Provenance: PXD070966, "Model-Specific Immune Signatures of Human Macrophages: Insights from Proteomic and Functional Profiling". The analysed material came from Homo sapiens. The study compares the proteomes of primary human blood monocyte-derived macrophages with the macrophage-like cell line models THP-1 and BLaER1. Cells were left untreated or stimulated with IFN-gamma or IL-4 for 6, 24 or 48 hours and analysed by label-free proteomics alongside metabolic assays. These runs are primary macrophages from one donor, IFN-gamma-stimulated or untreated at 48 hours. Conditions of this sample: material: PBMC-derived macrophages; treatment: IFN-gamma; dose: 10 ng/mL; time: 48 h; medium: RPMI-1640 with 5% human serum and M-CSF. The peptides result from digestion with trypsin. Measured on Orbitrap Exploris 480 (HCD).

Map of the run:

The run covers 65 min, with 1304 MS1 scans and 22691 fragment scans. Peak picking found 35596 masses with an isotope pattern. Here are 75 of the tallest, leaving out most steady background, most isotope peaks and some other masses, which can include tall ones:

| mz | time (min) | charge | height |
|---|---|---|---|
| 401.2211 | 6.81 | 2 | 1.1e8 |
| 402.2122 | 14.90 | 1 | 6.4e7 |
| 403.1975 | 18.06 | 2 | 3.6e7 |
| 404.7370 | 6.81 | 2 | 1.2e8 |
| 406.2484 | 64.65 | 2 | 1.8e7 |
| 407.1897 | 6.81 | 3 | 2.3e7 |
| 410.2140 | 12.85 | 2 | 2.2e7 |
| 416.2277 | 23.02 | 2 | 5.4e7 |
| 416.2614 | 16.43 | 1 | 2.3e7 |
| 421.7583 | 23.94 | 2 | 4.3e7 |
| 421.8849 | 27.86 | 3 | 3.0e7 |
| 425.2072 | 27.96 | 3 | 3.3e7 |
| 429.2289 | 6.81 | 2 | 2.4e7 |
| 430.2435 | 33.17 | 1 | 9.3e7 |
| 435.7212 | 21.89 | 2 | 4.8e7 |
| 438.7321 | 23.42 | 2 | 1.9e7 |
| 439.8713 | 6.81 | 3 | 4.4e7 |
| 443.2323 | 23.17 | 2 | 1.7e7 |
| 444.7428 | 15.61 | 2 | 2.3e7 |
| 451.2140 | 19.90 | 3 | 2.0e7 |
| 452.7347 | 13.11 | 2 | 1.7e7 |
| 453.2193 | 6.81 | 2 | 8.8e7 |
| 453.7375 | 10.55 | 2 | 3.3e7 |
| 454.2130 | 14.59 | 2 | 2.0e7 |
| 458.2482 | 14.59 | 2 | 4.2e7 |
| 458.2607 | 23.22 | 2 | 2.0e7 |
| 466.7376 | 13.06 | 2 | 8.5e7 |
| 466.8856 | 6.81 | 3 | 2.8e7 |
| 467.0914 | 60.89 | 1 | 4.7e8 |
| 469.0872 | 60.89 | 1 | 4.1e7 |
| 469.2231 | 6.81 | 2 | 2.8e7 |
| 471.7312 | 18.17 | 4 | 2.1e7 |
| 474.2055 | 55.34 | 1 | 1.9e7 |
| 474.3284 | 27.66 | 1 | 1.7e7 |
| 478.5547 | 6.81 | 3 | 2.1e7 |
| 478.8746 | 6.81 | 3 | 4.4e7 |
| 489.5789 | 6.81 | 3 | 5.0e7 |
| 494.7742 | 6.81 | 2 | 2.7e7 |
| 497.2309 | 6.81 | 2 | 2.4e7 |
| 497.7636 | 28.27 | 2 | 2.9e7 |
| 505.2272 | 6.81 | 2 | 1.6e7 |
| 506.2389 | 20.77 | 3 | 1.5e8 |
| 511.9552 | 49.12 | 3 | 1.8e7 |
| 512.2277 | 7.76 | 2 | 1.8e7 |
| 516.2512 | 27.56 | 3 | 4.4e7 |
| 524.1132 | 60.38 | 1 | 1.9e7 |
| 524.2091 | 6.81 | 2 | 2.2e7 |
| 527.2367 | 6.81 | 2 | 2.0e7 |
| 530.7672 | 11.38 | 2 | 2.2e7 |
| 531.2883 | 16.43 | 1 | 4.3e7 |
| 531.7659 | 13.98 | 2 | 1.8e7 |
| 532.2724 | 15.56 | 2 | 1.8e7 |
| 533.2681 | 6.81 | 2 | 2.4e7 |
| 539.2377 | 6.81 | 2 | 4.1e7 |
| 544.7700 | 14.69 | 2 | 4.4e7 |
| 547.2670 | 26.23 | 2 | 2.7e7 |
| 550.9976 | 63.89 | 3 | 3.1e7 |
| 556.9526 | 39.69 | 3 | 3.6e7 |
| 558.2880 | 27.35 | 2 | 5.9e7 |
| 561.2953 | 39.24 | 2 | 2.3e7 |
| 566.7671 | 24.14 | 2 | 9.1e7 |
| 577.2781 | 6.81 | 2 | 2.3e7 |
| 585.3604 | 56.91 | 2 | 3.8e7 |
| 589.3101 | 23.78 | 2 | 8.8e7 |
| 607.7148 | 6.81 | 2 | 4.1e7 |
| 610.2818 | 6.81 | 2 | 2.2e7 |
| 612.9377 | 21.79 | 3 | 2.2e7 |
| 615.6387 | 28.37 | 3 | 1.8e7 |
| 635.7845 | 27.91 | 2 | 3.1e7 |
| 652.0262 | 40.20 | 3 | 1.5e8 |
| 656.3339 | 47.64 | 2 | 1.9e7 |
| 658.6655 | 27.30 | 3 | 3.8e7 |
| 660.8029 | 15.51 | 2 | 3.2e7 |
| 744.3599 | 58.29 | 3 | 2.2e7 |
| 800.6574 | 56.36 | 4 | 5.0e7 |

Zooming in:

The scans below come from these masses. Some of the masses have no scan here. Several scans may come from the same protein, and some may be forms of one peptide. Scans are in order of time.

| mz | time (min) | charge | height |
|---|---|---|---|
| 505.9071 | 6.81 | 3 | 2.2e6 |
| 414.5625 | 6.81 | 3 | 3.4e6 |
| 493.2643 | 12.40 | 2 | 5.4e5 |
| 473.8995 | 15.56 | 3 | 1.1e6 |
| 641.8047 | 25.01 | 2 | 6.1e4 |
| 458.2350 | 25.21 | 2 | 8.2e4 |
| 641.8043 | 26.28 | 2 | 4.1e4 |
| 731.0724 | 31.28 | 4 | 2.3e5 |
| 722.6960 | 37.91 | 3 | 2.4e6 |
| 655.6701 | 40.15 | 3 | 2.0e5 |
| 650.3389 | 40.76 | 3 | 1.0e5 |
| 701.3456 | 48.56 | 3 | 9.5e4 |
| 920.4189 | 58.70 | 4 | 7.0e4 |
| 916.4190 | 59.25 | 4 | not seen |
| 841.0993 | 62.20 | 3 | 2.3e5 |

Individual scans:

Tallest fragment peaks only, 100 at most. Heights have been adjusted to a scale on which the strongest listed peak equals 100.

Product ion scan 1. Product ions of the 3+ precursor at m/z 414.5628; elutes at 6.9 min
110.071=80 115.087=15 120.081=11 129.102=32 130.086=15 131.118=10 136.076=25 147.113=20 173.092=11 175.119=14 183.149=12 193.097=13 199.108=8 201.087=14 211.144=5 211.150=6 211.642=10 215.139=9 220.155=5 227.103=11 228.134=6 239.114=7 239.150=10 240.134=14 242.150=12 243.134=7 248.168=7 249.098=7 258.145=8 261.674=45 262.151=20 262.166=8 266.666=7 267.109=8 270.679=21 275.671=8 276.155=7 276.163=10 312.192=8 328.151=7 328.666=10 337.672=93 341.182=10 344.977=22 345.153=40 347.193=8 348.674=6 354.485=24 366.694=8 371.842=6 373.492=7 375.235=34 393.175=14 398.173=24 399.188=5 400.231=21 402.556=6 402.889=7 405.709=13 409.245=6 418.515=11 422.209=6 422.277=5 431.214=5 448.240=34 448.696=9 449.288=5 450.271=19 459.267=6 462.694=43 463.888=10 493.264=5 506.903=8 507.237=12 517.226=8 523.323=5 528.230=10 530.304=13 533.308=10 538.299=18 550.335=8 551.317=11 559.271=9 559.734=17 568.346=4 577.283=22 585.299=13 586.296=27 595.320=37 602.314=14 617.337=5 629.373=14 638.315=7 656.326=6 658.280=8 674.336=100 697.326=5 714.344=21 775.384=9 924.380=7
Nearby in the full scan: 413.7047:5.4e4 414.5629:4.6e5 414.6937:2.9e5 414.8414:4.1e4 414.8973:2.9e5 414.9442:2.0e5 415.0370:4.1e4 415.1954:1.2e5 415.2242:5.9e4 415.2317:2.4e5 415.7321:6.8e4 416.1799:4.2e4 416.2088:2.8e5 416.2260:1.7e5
Candidates:
  QKPITPETAEK: very high, 99%
Source protein: Cell division control protein 42 homolog (CDC42, P60953)
Matched peaks: b2-H2O++ = 120.081 | y1-H2O = 129.102 | y1-NH3 = 130.086 | y1 = 147.113 | b2-H2O = 239.150 | b2-NH3 = 240.134 | y2-H2O = 258.145 | b5-H2O++ = 275.671 | y2 = 276.155 | b5-NH3++ = 276.163 | internal-PIT = 312.192 | internal-TPE = 328.151 | y6-H2O++ = 328.666 | y6++ = 337.672 | y3 = 347.193 | internal-PETA = 399.188 | internal-PITP = 409.245 | y4-NH3 = 431.214 | y4 = 448.240 | b4-H2O = 449.288 | b4-NH3 = 450.271 | y9++ = 493.264 | internal-PETAE = 528.230 | b5-H2O = 550.335 | b5-NH3 = 551.317 | y5-H2O = 559.271 | b5 = 568.346 | y5 = 577.283 | y6-H2O = 656.326 | y6 = 674.336 | y7 = 775.384

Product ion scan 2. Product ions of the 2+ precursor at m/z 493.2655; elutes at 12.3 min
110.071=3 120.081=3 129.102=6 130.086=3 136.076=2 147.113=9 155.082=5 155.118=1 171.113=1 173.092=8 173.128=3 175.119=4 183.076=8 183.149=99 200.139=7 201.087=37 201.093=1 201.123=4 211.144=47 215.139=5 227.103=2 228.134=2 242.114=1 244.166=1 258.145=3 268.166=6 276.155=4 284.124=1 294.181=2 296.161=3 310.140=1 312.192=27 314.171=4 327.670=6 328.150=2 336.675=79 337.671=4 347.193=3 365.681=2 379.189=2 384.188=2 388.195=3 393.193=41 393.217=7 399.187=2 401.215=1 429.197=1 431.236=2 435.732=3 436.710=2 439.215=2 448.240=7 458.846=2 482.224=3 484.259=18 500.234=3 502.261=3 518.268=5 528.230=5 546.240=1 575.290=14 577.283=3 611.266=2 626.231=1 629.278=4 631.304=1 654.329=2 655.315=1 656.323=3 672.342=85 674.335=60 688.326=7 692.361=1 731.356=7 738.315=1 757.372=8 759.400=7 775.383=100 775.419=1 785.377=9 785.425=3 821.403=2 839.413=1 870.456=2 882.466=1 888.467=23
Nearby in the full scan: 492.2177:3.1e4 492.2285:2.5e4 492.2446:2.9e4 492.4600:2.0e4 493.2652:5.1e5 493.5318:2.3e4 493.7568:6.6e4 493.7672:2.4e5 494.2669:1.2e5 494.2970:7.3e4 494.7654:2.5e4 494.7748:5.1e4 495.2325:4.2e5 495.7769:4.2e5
Compared with scan 1, the neutral mass is about 256.15 Da lighter. Recurring here: that scan's y1, y2, y3, y4, y5, y6, y6++ and y7. Shifted by that mass: scan 1's b5 to 312.192 (b3 here).
Candidates:
  PITPETAEK: very high, 99%
Source protein: Cell division control protein 42 homolog (CDC42, P60953)
Matched peaks: y1-H2O = 129.102 | y1-NH3 = 130.086 | y1 = 147.113 | internal-TA-H2O = 155.082 | internal-TA = 173.092 | internal-AE-H2O = 183.076 | a2 = 183.149 | internal-AE = 201.087 | b2 = 211.144 | internal-IT = 215.139 | internal-PE = 227.103 | y2-H2O = 258.145 | y2 = 276.155 | b3-H2O = 294.181 | internal-TPE-H2O = 310.140 | b3 = 312.192 | internal-TPE = 328.150 | y6++ = 337.671 | y3 = 347.193 | y7-H2O++ = 379.189 | y7++ = 388.195 | internal-PETA = 399.187 | internal-TPET = 429.197 | y8-H2O++ = 435.732 | y4 = 448.240 | p-H2O++ = 484.259 | internal-PETAE = 528.230 | y5 = 577.283 | y6-H2O = 656.323 | y6 = 674.335 | b7-H2O = 692.361 | y7-H2O = 757.372 | y7 = 775.383 | b8-H2O = 821.403 | b8 = 839.413 | y8-H2O = 870.456 | y8 = 888.467

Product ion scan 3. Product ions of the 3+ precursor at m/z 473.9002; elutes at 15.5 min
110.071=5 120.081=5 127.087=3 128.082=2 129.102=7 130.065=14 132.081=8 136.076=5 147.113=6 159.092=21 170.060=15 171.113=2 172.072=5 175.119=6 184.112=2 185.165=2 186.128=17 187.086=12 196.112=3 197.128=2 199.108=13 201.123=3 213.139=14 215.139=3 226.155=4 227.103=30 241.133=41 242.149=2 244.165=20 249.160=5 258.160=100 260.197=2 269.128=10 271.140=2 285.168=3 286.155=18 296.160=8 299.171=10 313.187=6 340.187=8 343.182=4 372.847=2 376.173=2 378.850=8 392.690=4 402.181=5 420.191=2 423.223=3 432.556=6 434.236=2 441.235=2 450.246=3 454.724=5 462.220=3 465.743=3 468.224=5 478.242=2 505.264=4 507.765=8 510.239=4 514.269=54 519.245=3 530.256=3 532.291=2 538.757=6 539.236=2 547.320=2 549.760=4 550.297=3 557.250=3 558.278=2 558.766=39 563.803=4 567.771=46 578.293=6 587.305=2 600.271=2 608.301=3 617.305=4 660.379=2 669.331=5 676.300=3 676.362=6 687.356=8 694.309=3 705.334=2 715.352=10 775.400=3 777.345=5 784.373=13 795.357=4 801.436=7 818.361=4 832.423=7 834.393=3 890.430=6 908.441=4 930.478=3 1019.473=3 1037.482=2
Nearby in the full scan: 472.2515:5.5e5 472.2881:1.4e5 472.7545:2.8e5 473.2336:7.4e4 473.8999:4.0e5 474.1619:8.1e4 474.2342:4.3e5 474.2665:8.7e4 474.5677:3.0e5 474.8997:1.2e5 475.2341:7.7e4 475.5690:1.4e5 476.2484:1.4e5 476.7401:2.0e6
Candidates:
  WVPEITHH[Oxidation]C[Carbamidomethyl]PK: low, 50%
  WVPEITHHC[Carbamidomethyl]P[Oxidation]K: very low, 25%
Source protein: Cell division control protein 42 homolog (CDC42, P60953), if the peptide is right
Matched peaks, taking the likeliest candidate: immonium H = 110.071 | y1-H2O = 129.102 | y1 = 147.113 | immonium W = 159.092 | y2-H2O = 226.155 | y2 = 244.165 | a2 = 258.160 | b2 = 286.155 | internal-PEI = 340.187 | y9+++ = 378.850 | b7-H2O++ = 423.223 | internal-PEIT = 441.235 | y7++ = 454.724 | p-NH3+++ = 468.224 | y8-H2O++ = 510.239 | y8++ = 519.245 | y4-H2O = 539.236 | y4 = 557.250 | y9-H2O++ = 558.766 | y9++ = 567.771 | internal-PEITH = 578.293 | y10-H2O++ = 608.301 | y10++ = 617.305 | y5 = 694.309 | y6-H2O = 777.345 | y6 = 795.357 | y7-H2O = 890.430 | y7 = 908.441 | y8-H2O = 1019.473 | y8 = 1037.482

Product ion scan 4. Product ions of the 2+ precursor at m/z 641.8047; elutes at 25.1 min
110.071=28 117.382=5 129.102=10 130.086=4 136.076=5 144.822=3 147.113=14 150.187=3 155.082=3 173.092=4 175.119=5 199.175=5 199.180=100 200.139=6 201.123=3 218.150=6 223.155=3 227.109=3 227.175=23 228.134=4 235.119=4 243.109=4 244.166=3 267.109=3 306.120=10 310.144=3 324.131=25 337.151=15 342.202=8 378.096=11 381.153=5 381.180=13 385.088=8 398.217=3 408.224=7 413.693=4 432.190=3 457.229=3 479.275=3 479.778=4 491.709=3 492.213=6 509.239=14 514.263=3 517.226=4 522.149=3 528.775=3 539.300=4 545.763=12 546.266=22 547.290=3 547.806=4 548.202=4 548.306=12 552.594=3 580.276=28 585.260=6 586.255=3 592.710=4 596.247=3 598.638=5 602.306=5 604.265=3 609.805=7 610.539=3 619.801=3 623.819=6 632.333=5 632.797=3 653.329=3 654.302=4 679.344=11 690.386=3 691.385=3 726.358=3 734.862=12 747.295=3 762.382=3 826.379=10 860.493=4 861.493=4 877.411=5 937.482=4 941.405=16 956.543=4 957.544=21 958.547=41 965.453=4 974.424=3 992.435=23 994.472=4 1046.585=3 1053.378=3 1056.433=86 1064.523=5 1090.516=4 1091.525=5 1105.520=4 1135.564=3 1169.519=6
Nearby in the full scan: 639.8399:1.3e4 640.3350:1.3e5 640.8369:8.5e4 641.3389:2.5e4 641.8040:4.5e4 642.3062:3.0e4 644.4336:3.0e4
Candidates:
  LIDDM[Oxidation]VAQAM[Dioxidation]K: high, 90%
Source protein: Isocitrate dehydrogenase [NADP] cytoplasmic (IDH1, O75874)
Matched peaks: y1-H2O = 129.102 | y1-NH3 = 130.086 | y1 = 147.113 | a2 = 199.180 | b2 = 227.175 | y2 = 310.144 | b3 = 342.202 | internal-DDM[Oxidation] = 378.096 | y3 = 381.180 | y7++ = 413.693 | b4 = 457.229 | y4-NH3 = 492.213 | y4 = 509.239 | y5 = 580.276 | y10++ = 585.260 | b5-H2O = 586.255 | b5 = 604.265 | p-CH4SO++ = 609.805 | p-H2O++ = 632.797 | y6 = 679.344 | y7-CH4SO = 762.382 | y7 = 826.379 | y8-CH4SO = 877.411 | y8 = 941.405 | y9-CH4SO = 992.435 | y9 = 1056.433 | y10-CH4SO = 1105.520 | y10 = 1169.519

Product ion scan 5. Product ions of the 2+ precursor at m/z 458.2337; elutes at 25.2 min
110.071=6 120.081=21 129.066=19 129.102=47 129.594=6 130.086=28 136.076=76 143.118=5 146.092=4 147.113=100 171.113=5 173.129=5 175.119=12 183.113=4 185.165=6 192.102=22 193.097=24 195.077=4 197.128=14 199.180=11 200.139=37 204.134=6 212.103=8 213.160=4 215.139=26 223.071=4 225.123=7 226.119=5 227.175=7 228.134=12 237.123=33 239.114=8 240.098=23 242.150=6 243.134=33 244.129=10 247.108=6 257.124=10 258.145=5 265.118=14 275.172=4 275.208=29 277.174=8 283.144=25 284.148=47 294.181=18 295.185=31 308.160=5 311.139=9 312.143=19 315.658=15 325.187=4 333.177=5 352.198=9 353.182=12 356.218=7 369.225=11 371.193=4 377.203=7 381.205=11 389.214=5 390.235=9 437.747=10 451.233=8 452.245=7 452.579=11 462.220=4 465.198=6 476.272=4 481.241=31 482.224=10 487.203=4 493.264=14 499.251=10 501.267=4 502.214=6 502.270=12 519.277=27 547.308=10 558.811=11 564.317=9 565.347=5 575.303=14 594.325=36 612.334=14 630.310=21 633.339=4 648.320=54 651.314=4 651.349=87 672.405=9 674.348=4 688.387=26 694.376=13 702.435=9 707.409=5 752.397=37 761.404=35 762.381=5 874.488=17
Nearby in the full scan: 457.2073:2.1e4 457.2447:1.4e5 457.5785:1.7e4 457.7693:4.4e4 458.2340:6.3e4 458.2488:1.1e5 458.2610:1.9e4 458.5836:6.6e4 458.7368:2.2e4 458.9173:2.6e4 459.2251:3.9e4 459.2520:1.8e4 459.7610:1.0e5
Candidates:
  YTSLM[Dioxidation]LR: moderate, 75%
Source protein: WD repeat-containing protein 1 (WDR1, O75083), if the peptide is right
Matched peaks: immonium Y = 136.076 | y1 = 175.119 | a2 = 237.123 | b2-H2O = 247.108 | b2 = 265.118 | y3 = 451.233 | y4 = 564.317 | y5-H2O = 633.339 | y5 = 651.349 | y6 = 752.397

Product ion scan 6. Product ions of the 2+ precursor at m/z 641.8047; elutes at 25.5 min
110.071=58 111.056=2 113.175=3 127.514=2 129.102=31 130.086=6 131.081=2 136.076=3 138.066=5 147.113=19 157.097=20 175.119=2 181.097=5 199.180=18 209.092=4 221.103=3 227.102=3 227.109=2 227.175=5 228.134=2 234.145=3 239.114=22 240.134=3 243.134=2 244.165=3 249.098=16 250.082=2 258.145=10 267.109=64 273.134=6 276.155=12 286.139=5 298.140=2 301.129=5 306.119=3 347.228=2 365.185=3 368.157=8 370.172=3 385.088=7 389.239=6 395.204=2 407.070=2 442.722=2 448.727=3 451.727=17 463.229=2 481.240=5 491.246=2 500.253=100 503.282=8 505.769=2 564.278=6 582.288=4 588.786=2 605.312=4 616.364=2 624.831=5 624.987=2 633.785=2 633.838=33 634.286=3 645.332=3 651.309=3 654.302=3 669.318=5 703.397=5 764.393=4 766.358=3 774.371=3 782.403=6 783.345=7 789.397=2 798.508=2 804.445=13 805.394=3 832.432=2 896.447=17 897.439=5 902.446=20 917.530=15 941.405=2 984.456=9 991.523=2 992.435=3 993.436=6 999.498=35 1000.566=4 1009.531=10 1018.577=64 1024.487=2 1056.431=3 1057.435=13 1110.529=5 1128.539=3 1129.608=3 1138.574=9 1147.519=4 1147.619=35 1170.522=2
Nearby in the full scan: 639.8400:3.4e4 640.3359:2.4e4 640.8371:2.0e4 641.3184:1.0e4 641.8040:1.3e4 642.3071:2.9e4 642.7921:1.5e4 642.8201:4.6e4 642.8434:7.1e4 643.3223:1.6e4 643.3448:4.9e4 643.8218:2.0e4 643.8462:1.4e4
Candidates:
  LIDDM[Dioxidation]VAQAM[Oxidation]K: low, 40%
Source protein: Isocitrate dehydrogenase [NADP] cytoplasmic (IDH1, O75874), if the peptide is right
Matched peaks: y1-H2O = 129.102 | y1-NH3 = 130.086 | y1 = 147.113 | a2 = 199.180 | b2 = 227.175 | y3 = 365.185 | y5 = 564.278 | y8 = 941.405 | y9-CH4SO = 992.435 | y9 = 1056.431

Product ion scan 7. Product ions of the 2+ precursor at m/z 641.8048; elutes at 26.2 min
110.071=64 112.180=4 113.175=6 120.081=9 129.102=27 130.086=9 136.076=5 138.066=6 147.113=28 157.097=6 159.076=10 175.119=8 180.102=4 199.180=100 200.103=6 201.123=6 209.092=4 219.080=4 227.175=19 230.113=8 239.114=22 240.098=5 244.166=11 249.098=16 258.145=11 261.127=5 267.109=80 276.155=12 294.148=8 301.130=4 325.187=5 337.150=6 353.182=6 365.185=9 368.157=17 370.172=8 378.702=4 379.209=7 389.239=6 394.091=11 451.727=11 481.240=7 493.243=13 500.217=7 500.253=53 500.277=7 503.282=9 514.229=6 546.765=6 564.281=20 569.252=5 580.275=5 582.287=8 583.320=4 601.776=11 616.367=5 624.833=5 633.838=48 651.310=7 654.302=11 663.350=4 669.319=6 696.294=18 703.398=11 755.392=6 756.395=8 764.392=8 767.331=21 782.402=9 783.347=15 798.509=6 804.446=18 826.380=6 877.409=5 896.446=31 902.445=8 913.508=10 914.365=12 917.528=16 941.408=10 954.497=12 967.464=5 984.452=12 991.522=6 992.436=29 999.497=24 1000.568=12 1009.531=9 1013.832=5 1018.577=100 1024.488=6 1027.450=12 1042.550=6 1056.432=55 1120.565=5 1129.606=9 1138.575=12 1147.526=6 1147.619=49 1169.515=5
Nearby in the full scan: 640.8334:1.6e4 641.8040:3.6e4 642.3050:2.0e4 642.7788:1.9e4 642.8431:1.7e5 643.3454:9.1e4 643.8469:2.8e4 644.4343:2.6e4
The same precursor as scan 4. A modification may sit on another residue here, which would move the fragments between the two sites. Shared peaks include that scan's b2, y1, y7, y8, y9 and y10.
Candidates:
  LIDDM[Dioxidation]VAQAM[Oxidation]K: high, 90%
Source protein: Isocitrate dehydrogenase [NADP] cytoplasmic (IDH1, O75874)
Matched peaks: y1-H2O = 129.102 | y1-NH3 = 130.086 | y1 = 147.113 | a2 = 199.180 | b2 = 227.175 | y2 = 294.148 | y3 = 365.185 | y4 = 493.243 | y5 = 564.281 | y6 = 663.350 | y7 = 826.380 | y8-CH4SO = 877.409 | y8 = 941.408 | y9-CH4SO = 992.436 | y9 = 1056.432 | y10 = 1169.515

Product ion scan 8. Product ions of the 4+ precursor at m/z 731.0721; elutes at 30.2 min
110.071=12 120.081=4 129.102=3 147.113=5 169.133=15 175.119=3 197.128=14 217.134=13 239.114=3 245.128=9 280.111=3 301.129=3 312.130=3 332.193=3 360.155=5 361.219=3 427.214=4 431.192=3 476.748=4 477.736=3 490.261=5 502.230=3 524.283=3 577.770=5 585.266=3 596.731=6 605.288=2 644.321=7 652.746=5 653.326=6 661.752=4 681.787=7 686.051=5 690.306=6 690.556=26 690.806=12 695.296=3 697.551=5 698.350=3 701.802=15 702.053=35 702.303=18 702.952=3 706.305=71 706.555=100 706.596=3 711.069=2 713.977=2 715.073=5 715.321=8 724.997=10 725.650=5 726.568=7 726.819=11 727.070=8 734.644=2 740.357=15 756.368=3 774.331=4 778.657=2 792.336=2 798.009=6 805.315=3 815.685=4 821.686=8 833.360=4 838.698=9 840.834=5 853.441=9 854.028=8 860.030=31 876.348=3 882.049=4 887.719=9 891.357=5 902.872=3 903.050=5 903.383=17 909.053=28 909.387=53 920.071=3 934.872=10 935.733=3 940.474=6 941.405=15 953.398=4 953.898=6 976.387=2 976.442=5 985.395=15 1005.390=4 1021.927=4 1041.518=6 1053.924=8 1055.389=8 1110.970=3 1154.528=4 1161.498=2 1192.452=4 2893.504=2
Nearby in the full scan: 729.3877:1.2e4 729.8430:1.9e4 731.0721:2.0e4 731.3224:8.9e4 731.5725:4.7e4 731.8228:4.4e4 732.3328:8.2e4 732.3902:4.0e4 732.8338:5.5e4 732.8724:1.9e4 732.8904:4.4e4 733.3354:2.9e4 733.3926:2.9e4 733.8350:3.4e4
Candidates:
  VPFDAATLHTSTAM[Oxidation]AAQHGM[Dioxidation]DDDGTGQK: high, 85%
Source protein: Gelsolin (GSN, P06396)
Matched peaks: immonium H = 110.071 | immonium F = 120.081 | y1-H2O = 129.102 | y1 = 147.113 | a2 = 169.133 | b2 = 197.128 | y3 = 332.193 | internal-PFD = 360.155 | internal-PFDA = 431.192 | b9++ = 476.748 | y5 = 490.261 | internal-PFDAA = 502.230 | y11++ = 596.731 | y6 = 605.288 | y7-H2O = 702.303 | y20+++ = 702.952 | y27++++ = 706.305 | y27++++ isotope = 706.555 | p-CH4SO++++ = 715.073 | p-CH4SO++++ isotope = 715.321 | p-H2O++++ = 726.568 | p-NH3++++ = 726.819 | p-NH3++++ isotope = 727.070 | y22+++ = 774.331 | y23+++ = 798.009 | y15++ = 805.315 | y24+++ = 821.686 | y16++ = 840.834 | y25+++ = 860.030 | y17++ = 891.357 | y18-CH4SO++ = 902.872 | y26+++ = 909.053 | y26+++ isotope = 909.387 | y18++ = 934.872 | y27+++ = 941.405 | y19-CH4SO++ = 953.398 | y19-CH4SO++ isotope = 953.898 | y19-H2O++ = 976.387 | y19++ = 985.395 | y20-CH4SO++ = 1021.927 | y20++ = 1053.924 | y10 = 1055.389 | y11 = 1192.452

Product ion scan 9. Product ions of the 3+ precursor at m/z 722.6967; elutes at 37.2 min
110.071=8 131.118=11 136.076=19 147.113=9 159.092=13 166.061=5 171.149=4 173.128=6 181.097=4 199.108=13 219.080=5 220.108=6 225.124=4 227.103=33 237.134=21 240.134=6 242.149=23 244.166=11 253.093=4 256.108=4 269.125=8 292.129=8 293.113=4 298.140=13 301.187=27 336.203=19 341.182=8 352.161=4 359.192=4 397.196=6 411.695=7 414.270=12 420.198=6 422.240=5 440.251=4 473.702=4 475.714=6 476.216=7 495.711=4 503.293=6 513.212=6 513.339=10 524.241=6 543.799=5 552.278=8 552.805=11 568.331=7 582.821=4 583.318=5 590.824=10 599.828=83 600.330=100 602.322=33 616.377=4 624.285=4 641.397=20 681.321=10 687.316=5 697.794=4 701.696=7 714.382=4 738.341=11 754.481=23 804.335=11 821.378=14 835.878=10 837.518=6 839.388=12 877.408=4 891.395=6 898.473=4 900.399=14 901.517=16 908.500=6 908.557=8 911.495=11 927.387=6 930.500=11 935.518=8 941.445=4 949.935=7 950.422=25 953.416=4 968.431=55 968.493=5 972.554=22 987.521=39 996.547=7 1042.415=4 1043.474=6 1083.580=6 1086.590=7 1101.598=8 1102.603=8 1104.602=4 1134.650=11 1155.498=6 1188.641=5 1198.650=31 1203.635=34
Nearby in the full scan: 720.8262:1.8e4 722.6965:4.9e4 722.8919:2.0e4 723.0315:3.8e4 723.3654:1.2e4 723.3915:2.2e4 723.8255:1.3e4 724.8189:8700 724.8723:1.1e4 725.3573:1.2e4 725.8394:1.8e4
Candidates:
  VHVSEEGTEPEAM[Oxidation]LQVLGPK: very high, 99%
Source protein: Gelsolin (GSN, P06396)
Matched peaks: immonium H = 110.071 | y1 = 147.113 | internal-EP-CO = 199.108 | internal-AM[Oxidation] = 219.080 | internal-EP = 227.103 | b2 = 237.134 | internal-LQ = 242.149 | y2 = 244.166 | internal-PEA = 298.140 | y3 = 301.187 | b3 = 336.203 | y4 = 414.270 | b8++ = 420.198 | b9-H2O++ = 475.714 | y5 = 513.339 | b10-H2O++ = 524.241 | b5 = 552.278 | y11-H2O++ = 590.824 | y11++ = 599.828 | y11++ isotope = 600.330 | b12-H2O++ = 624.285 | y6 = 641.397 | b6 = 681.321 | b13-H2O++ = 697.794 | b7 = 738.341 | y7 = 754.481 | b8-H2O = 821.378 | y8-CH4SO = 837.518 | b8 = 839.388 | y8 = 901.517 | y9-CH4SO = 908.557 | b9-H2O = 950.422 | b9 = 968.431 | y9 = 972.554 | y10-H2O = 1083.580 | y10 = 1101.598 | y10 isotope = 1102.603 | y11-CH4SO = 1134.650 | y11 = 1198.650

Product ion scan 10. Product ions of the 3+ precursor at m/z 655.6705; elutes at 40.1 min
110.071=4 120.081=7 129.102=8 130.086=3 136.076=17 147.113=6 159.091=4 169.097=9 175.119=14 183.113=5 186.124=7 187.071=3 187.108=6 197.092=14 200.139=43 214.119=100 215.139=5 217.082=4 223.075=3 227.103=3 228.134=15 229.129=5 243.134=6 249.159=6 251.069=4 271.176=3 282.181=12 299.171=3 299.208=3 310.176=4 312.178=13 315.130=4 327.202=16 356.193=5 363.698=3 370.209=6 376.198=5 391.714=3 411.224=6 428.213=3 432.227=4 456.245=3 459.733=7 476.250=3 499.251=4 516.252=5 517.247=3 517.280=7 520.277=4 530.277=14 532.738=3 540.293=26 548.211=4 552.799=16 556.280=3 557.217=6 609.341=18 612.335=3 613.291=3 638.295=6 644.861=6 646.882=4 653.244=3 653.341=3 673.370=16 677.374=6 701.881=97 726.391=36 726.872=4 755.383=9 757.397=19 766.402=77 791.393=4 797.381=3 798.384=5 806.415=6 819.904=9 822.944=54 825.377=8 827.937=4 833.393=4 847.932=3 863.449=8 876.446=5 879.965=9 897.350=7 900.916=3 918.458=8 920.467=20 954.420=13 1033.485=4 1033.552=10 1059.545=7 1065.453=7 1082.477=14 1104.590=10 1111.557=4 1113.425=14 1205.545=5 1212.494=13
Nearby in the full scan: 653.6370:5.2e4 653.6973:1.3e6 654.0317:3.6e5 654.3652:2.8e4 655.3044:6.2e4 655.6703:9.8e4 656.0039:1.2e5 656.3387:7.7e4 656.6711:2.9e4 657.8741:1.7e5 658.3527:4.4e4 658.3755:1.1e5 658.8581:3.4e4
Candidates:
  VNIEGGAIALGHP[Oxidation]LGASGC[Carbamidomethyl]R: very low, 35%
Source protein: Acetyl-CoA acetyltransferase, cytosolic (ACAT2, Q9BWD1), if the peptide is right
Matched peaks: immonium H = 110.071 | y1 = 175.119 | a2 = 186.124 | b2-NH3 = 197.092 | b2 = 214.119 | a3 = 299.208 | b3-NH3 = 310.176 | b3 = 327.202 | b4 = 456.245 | y15++ = 726.872 | y16++ = 755.383 | y17++ = 819.904 | y8 = 833.393 | y18++ = 876.446

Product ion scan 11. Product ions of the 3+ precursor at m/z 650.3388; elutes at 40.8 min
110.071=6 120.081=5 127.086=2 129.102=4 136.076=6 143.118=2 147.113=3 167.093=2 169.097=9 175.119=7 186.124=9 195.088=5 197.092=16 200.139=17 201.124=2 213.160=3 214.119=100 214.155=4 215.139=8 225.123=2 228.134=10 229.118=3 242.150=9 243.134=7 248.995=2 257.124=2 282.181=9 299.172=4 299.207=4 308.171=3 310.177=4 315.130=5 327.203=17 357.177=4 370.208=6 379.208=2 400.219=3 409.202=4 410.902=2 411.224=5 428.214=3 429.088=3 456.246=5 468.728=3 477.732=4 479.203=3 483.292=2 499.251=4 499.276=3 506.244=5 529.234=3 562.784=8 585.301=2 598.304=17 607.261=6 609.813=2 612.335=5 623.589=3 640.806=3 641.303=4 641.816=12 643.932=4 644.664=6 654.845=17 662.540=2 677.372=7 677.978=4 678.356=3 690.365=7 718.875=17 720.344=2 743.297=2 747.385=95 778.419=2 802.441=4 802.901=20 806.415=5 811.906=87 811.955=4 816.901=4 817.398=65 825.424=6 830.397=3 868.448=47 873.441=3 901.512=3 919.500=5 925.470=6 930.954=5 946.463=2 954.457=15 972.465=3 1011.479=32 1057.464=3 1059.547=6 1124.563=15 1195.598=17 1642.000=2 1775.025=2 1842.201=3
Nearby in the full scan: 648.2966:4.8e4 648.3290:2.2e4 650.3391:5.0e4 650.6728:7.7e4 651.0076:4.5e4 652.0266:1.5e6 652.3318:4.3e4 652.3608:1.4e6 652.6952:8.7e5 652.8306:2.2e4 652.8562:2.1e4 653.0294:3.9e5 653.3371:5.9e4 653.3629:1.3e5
Candidates:
  VNIEGGAIALGHPLGASGC[Carbamidomethyl]R: very high, 99%
Source protein: Acetyl-CoA acetyltransferase, cytosolic (ACAT2, Q9BWD1)
Matched peaks: immonium H = 110.071 | internal-GH-CO = 167.093 | y1 = 175.119 | a2 = 186.124 | internal-GH = 195.088 | b2-NH3 = 197.092 | internal-NI-CO = 200.139 | b2 = 214.119 | internal-IE-CO = 215.139 | internal-IE-H2O = 225.123 | internal-NI = 228.134 | internal-GAI = 242.150 | internal-IE = 243.134 | internal-GGAI = 299.172 | a3 = 299.207 | internal-LGH = 308.171 | b3-NH3 = 310.177 | internal-EGGA = 315.130 | b3 = 327.203 | internal-NIE = 357.177 | internal-ALGH = 379.208 | y8++ = 409.202 | b4 = 456.246 | y9-H2O++ = 468.728 | y9++ = 477.732 | y4 = 479.203 | y10++ = 506.244 | y11++ = 562.784 | y12++ = 598.304 | y6 = 607.261 | p-NH3+++ = 644.664 | y13++ = 654.845 | y14++ = 690.365 | y15++ = 718.875 | y7 = 720.344 | y16++ = 747.385 | y17-H2O++ = 802.901 | y17++ = 811.906 | y8 = 817.398 | y18++ = 868.448 | y19++ = 925.470 | y9 = 954.457 | y10 = 1011.479 | y11 = 1124.563 | y12 = 1195.598

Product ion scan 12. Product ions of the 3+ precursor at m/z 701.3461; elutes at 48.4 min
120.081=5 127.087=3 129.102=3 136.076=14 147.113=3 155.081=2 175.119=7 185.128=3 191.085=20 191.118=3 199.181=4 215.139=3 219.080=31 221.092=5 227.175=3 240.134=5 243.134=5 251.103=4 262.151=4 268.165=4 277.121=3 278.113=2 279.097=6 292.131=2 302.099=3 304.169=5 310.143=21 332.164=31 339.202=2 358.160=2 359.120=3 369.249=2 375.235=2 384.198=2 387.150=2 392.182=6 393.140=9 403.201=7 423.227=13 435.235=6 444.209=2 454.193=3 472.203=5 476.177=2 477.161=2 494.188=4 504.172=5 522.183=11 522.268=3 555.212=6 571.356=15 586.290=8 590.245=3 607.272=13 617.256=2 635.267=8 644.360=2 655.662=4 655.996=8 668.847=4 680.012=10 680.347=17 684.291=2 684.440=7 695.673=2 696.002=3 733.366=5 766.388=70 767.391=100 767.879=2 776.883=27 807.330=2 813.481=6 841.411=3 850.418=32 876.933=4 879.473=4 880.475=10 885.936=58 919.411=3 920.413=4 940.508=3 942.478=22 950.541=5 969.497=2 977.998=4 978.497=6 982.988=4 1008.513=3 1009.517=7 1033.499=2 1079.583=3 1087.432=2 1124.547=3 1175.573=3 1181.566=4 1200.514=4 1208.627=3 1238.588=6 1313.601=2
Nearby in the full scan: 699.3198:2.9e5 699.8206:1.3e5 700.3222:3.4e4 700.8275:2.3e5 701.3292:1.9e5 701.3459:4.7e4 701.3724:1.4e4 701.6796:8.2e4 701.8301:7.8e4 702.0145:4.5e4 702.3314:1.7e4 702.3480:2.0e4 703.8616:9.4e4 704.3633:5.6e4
Candidates:
  M[Oxidation]ALAFSEQEEHELPVLSR: very high, 99%
Source protein: SAM and SH3 domain-containing protein 3 (SASH3, O75995)
Matched peaks: immonium F = 120.081 | b2-CH4SO = 155.081 | y1 = 175.119 | a2 = 191.085 | b2 = 219.080 | y2 = 262.151 | b3-CH4SO = 268.165 | a3 = 304.169 | b3 = 332.164 | b4-CH4SO = 339.202 | y3 = 375.235 | internal-EQE = 387.150 | b4 = 403.201 | y5 = 571.356 | y11++ = 668.847 | p-CH4SO+++ = 680.012 | p-CH4SO+++ isotope = 680.347 | y6 = 684.440 | p-NH3+++ = 695.673 | p-NH3+++ isotope = 696.002 | y12++ = 733.366 | y13-H2O++ = 767.879 | y13++ = 776.883 | y7 = 813.481 | y14-H2O++ = 841.411 | y14++ = 850.418 | y15-H2O++ = 876.933 | y15++ = 885.936 | y16++ = 942.478 | y8 = 950.541 | y17++ = 977.998 | y17++ isotope = 978.497 | y9 = 1079.583 | y10 = 1208.627
Probably mixed in: YGGDEIPFSPYR [z=2] - b2 = 221.092 | b3 = 278.113 | b4 = 393.140 | y3 = 435.235 | b5 = 522.183 | y4 = 522.268 | b6 = 635.267 | y6 = 766.388 | y7 = 879.473 | y8 = 1008.513

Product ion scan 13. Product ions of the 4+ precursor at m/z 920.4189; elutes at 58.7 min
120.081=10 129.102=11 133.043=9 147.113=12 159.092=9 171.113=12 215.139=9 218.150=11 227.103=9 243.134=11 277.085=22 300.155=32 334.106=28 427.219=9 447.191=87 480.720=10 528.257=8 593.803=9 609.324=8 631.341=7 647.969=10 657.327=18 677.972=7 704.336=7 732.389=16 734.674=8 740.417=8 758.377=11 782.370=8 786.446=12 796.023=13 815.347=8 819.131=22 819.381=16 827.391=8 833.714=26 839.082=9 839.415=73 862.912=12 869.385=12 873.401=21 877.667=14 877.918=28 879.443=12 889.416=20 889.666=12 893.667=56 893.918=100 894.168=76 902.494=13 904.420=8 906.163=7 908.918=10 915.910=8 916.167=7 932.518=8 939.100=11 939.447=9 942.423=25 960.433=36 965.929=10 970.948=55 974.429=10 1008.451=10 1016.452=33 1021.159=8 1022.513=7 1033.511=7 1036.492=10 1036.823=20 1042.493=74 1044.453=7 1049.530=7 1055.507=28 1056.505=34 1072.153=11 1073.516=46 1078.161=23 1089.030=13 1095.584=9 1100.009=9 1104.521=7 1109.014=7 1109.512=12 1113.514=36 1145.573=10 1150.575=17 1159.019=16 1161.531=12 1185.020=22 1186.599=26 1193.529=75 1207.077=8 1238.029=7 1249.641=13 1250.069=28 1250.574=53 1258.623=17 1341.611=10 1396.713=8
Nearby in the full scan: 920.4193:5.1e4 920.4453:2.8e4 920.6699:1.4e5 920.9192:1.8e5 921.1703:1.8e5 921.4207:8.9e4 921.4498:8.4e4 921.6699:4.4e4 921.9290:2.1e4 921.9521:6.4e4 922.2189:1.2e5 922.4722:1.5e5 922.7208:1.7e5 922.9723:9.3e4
Candidates:
  IGEM[Oxidation]PLTDSILC[Carbamidomethyl]DGLTDAFHNC[Carbamidomethyl]HM[Dioxidation]GITAENVAK: moderate, 75%
Source protein: Acetyl-CoA acetyltransferase, cytosolic (ACAT2, Q9BWD1), if the peptide is right
Matched peaks: immonium F = 120.081 | y1-H2O = 129.102 | immonium C(cam) = 133.043 | y1 = 147.113 | b2 = 171.113 | y2 = 218.150 | b3 = 300.155 | internal-GEM[Oxidation] = 334.106 | internal-PLTD = 427.219 | b4 = 447.191 | y6 = 631.341 | b6 = 657.327 | y7 = 732.389 | b7 = 758.377 | y23+++ = 869.385 | b8 = 873.401 | y9 = 902.494 | p-CH4SO++++ = 904.420 | p-H2O++++ = 915.910 | p-NH3++++ = 916.167 | b9-H2O = 942.423 | b9 = 960.433 | y26+++ = 974.429 | b10-H2O = 1055.507 | b10-H2O isotope = 1056.505 | b10 = 1073.516 | y29+++ = 1078.161 | y20++ = 1109.512 | b21++ = 1159.019 | b11 = 1186.599 | y22-H2O++ = 1238.029

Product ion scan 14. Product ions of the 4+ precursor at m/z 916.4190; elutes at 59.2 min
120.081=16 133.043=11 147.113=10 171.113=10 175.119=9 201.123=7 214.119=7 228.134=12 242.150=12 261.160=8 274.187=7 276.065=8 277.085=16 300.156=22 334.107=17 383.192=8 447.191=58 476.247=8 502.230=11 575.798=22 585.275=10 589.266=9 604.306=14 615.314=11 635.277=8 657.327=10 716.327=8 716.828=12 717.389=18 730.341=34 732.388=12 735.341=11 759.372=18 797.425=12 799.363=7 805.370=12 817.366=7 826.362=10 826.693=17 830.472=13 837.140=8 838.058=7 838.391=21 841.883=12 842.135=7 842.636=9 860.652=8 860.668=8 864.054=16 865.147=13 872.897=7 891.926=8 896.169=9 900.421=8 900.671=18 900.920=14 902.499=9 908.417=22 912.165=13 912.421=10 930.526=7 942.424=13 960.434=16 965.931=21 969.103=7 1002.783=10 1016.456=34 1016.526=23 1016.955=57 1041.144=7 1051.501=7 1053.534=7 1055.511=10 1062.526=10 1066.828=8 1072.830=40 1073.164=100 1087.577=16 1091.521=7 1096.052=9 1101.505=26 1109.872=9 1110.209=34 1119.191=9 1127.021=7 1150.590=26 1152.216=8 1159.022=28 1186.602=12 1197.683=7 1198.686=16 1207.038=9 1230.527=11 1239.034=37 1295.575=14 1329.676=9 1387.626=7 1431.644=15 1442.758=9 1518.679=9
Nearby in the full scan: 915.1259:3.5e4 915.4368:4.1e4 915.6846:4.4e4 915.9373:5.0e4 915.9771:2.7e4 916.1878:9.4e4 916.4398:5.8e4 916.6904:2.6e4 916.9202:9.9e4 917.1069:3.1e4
Candidates:
  IGEM[Oxidation]PLTDSILC[Carbamidomethyl]DGLTDAFHNC[Carbamidomethyl]HM[Oxidation]GITAENVAK: very high, 99%
Source protein: Acetyl-CoA acetyltransferase, cytosolic (ACAT2, Q9BWD1)
Matched peaks: immonium F = 120.081 | immonium C(cam) = 133.043 | y1 = 147.113 | b2 = 171.113 | y2-NH3 = 201.123 | b3 = 300.156 | internal-GEM[Oxidation] = 334.107 | b4-CH4SO = 383.192 | b4 = 447.191 | internal-ILC[Carbamidomethyl]D = 502.230 | b6 = 657.327 | y7 = 732.388 | y14++ = 799.363 | y22+++ = 826.362 | y22+++ isotope = 826.693 | y23+++ = 864.054 | y15++ = 872.897 | p-CH4SO++++ = 900.421 | p-CH4SO++++ isotope = 900.671 | p-CH4SO++++ 2nd isotope = 900.920 | y9 = 902.499 | y16++ = 908.417 | p-NH3++++ = 912.165 | p-NH3++++ isotope = 912.421 | b9-H2O = 942.424 | b9 = 960.434 | y17++ = 965.931 | y26+++ = 969.103 | y27+++ = 1002.783 | y18++ = 1016.456 | y18++ isotope = 1016.955 | b10-H2O = 1055.511 | y29+++ = 1072.830 | y29+++ isotope = 1073.164 | y20++ = 1101.505 | b21++ = 1159.022 | b11 = 1186.602 | b22-NH3++ = 1230.527 | b22++ = 1239.034 | y23++ = 1295.575 | b14 = 1518.679

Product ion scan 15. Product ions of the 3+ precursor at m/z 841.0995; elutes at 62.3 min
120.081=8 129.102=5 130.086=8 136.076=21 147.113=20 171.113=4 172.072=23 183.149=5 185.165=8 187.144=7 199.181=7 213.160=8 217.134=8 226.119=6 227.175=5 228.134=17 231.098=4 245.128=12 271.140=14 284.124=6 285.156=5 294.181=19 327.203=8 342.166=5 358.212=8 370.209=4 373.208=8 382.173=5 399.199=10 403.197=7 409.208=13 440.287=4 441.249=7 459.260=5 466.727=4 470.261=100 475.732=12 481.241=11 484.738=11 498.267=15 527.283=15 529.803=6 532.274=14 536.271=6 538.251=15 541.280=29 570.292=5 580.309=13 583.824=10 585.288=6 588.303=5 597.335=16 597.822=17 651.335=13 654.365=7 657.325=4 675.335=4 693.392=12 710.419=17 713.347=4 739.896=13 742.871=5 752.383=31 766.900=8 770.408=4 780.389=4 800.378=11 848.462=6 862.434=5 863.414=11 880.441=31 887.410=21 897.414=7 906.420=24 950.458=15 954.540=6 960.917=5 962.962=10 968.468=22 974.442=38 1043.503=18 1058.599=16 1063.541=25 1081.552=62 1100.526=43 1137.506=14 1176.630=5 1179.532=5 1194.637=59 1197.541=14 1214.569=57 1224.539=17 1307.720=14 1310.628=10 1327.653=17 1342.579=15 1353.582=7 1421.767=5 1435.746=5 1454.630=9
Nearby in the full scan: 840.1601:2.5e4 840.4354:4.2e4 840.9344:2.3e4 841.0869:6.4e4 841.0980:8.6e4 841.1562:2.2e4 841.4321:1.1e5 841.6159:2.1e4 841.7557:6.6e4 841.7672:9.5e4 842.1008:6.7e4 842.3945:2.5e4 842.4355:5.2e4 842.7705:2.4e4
Candidates:
  IGLEEHTSTLLLNGYQTLEDFK: very high, 99%
Source protein: SAM and SH3 domain-containing protein 3 (SASH3, O75995)
Matched peaks: immonium F = 120.081 | y1-H2O = 129.102 | y1-NH3 = 130.086 | immonium Y = 136.076 | y1 = 147.113 | b2 = 171.113 | internal-NG = 172.072 | internal-LL-CO = 199.181 | internal-LL = 227.175 | internal-LN = 228.134 | internal-LNG = 285.156 | y2 = 294.181 | y3 = 409.208 | b9-H2O++ = 475.732 | b9++ = 484.738 | b10-H2O++ = 532.274 | y4 = 538.251 | b10++ = 541.280 | b11++ = 597.822 | y5 = 651.335 | b12++ = 654.365 | b14++ = 739.896 | y6 = 752.383 | b7 = 780.389 | y7-H2O = 862.434 | y7-NH3 = 863.414 | y7 = 880.441 | b9-H2O = 950.458 | b9 = 968.468 | y8 = 1043.503 | b10-H2O = 1063.541 | b10 = 1081.552 | y9 = 1100.526 | b11-H2O = 1176.630 | b11 = 1194.637 | y10-NH3 = 1197.541 | y10 = 1214.569 | b12 = 1307.720 | y11-NH3 = 1310.628 | y11 = 1327.653 | b13 = 1421.767

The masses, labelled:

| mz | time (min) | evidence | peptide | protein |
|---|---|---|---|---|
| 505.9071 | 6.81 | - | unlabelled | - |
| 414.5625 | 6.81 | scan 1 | QKPITPETAEK | CDC42 |
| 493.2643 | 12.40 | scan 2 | PITPETAEK | CDC42 |
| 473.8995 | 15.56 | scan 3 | WVPEITHH[Oxidation]C[Carbamidomethyl]PK (only a guess) | CDC42, if the peptide is right |
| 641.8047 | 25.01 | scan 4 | LIDDM[Oxidation]VAQAM[Dioxidation]K | IDH1 |
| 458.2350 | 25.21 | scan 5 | YTSLM[Dioxidation]LR (uncertain) | WDR1, if the peptide is right |
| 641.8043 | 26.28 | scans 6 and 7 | LIDDM[Dioxidation]VAQAM[Oxidation]K | IDH1 |
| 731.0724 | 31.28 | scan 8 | VPFDAATLHTSTAM[Oxidation]AAQHGM[Dioxidation]DDDGTGQK | GSN |
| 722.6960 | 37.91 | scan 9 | VHVSEEGTEPEAM[Oxidation]LQVLGPK | GSN |
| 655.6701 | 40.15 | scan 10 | VNIEGGAIALGHP[Oxidation]LGASGC[Carbamidomethyl]R (only a guess) | ACAT2, if the peptide is right |
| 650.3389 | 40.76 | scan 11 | VNIEGGAIALGHPLGASGC[Carbamidomethyl]R | ACAT2 |
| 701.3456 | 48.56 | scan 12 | M[Oxidation]ALAFSEQEEHELPVLSR | SASH3 |
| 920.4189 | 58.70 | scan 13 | IGEM[Oxidation]PLTDSILC[Carbamidomethyl]DGLTDAFHNC[Carbamidomethyl]HM[Dioxidation]GITAENVAK (uncertain) | ACAT2, if the peptide is right |
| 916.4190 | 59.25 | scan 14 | IGEM[Oxidation]PLTDSILC[Carbamidomethyl]DGLTDAFHNC[Carbamidomethyl]HM[Oxidation]GITAENVAK | ACAT2 |
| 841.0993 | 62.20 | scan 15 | IGLEEHTSTLLLNGYQTLEDFK | SASH3 |

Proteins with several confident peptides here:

- Scans 1 and 2: 2 peptides of Cell division control protein 42 homolog (CDC42, P60953). These scans cover residues 134-144 of its 191 residues. Scan 3 may belong here too.
- Scans 8 and 9: 2 peptides of Gelsolin (GSN, P06396). These scans cover residues 258-277 and 420-447 of its 782 residues.
- Scans 11 and 14: 2 peptides of Acetyl-CoA acetyltransferase, cytosolic (ACAT2, Q9BWD1). These scans cover residues 137-169 and 342-361 of its 397 residues. Scans 10 and 13 may belong here too.
- Scans 12 and 15: 2 peptides of SAM and SH3 domain-containing protein 3 (SASH3, O75995). These scans cover residues 126-143 and 264-285 of its 380 residues.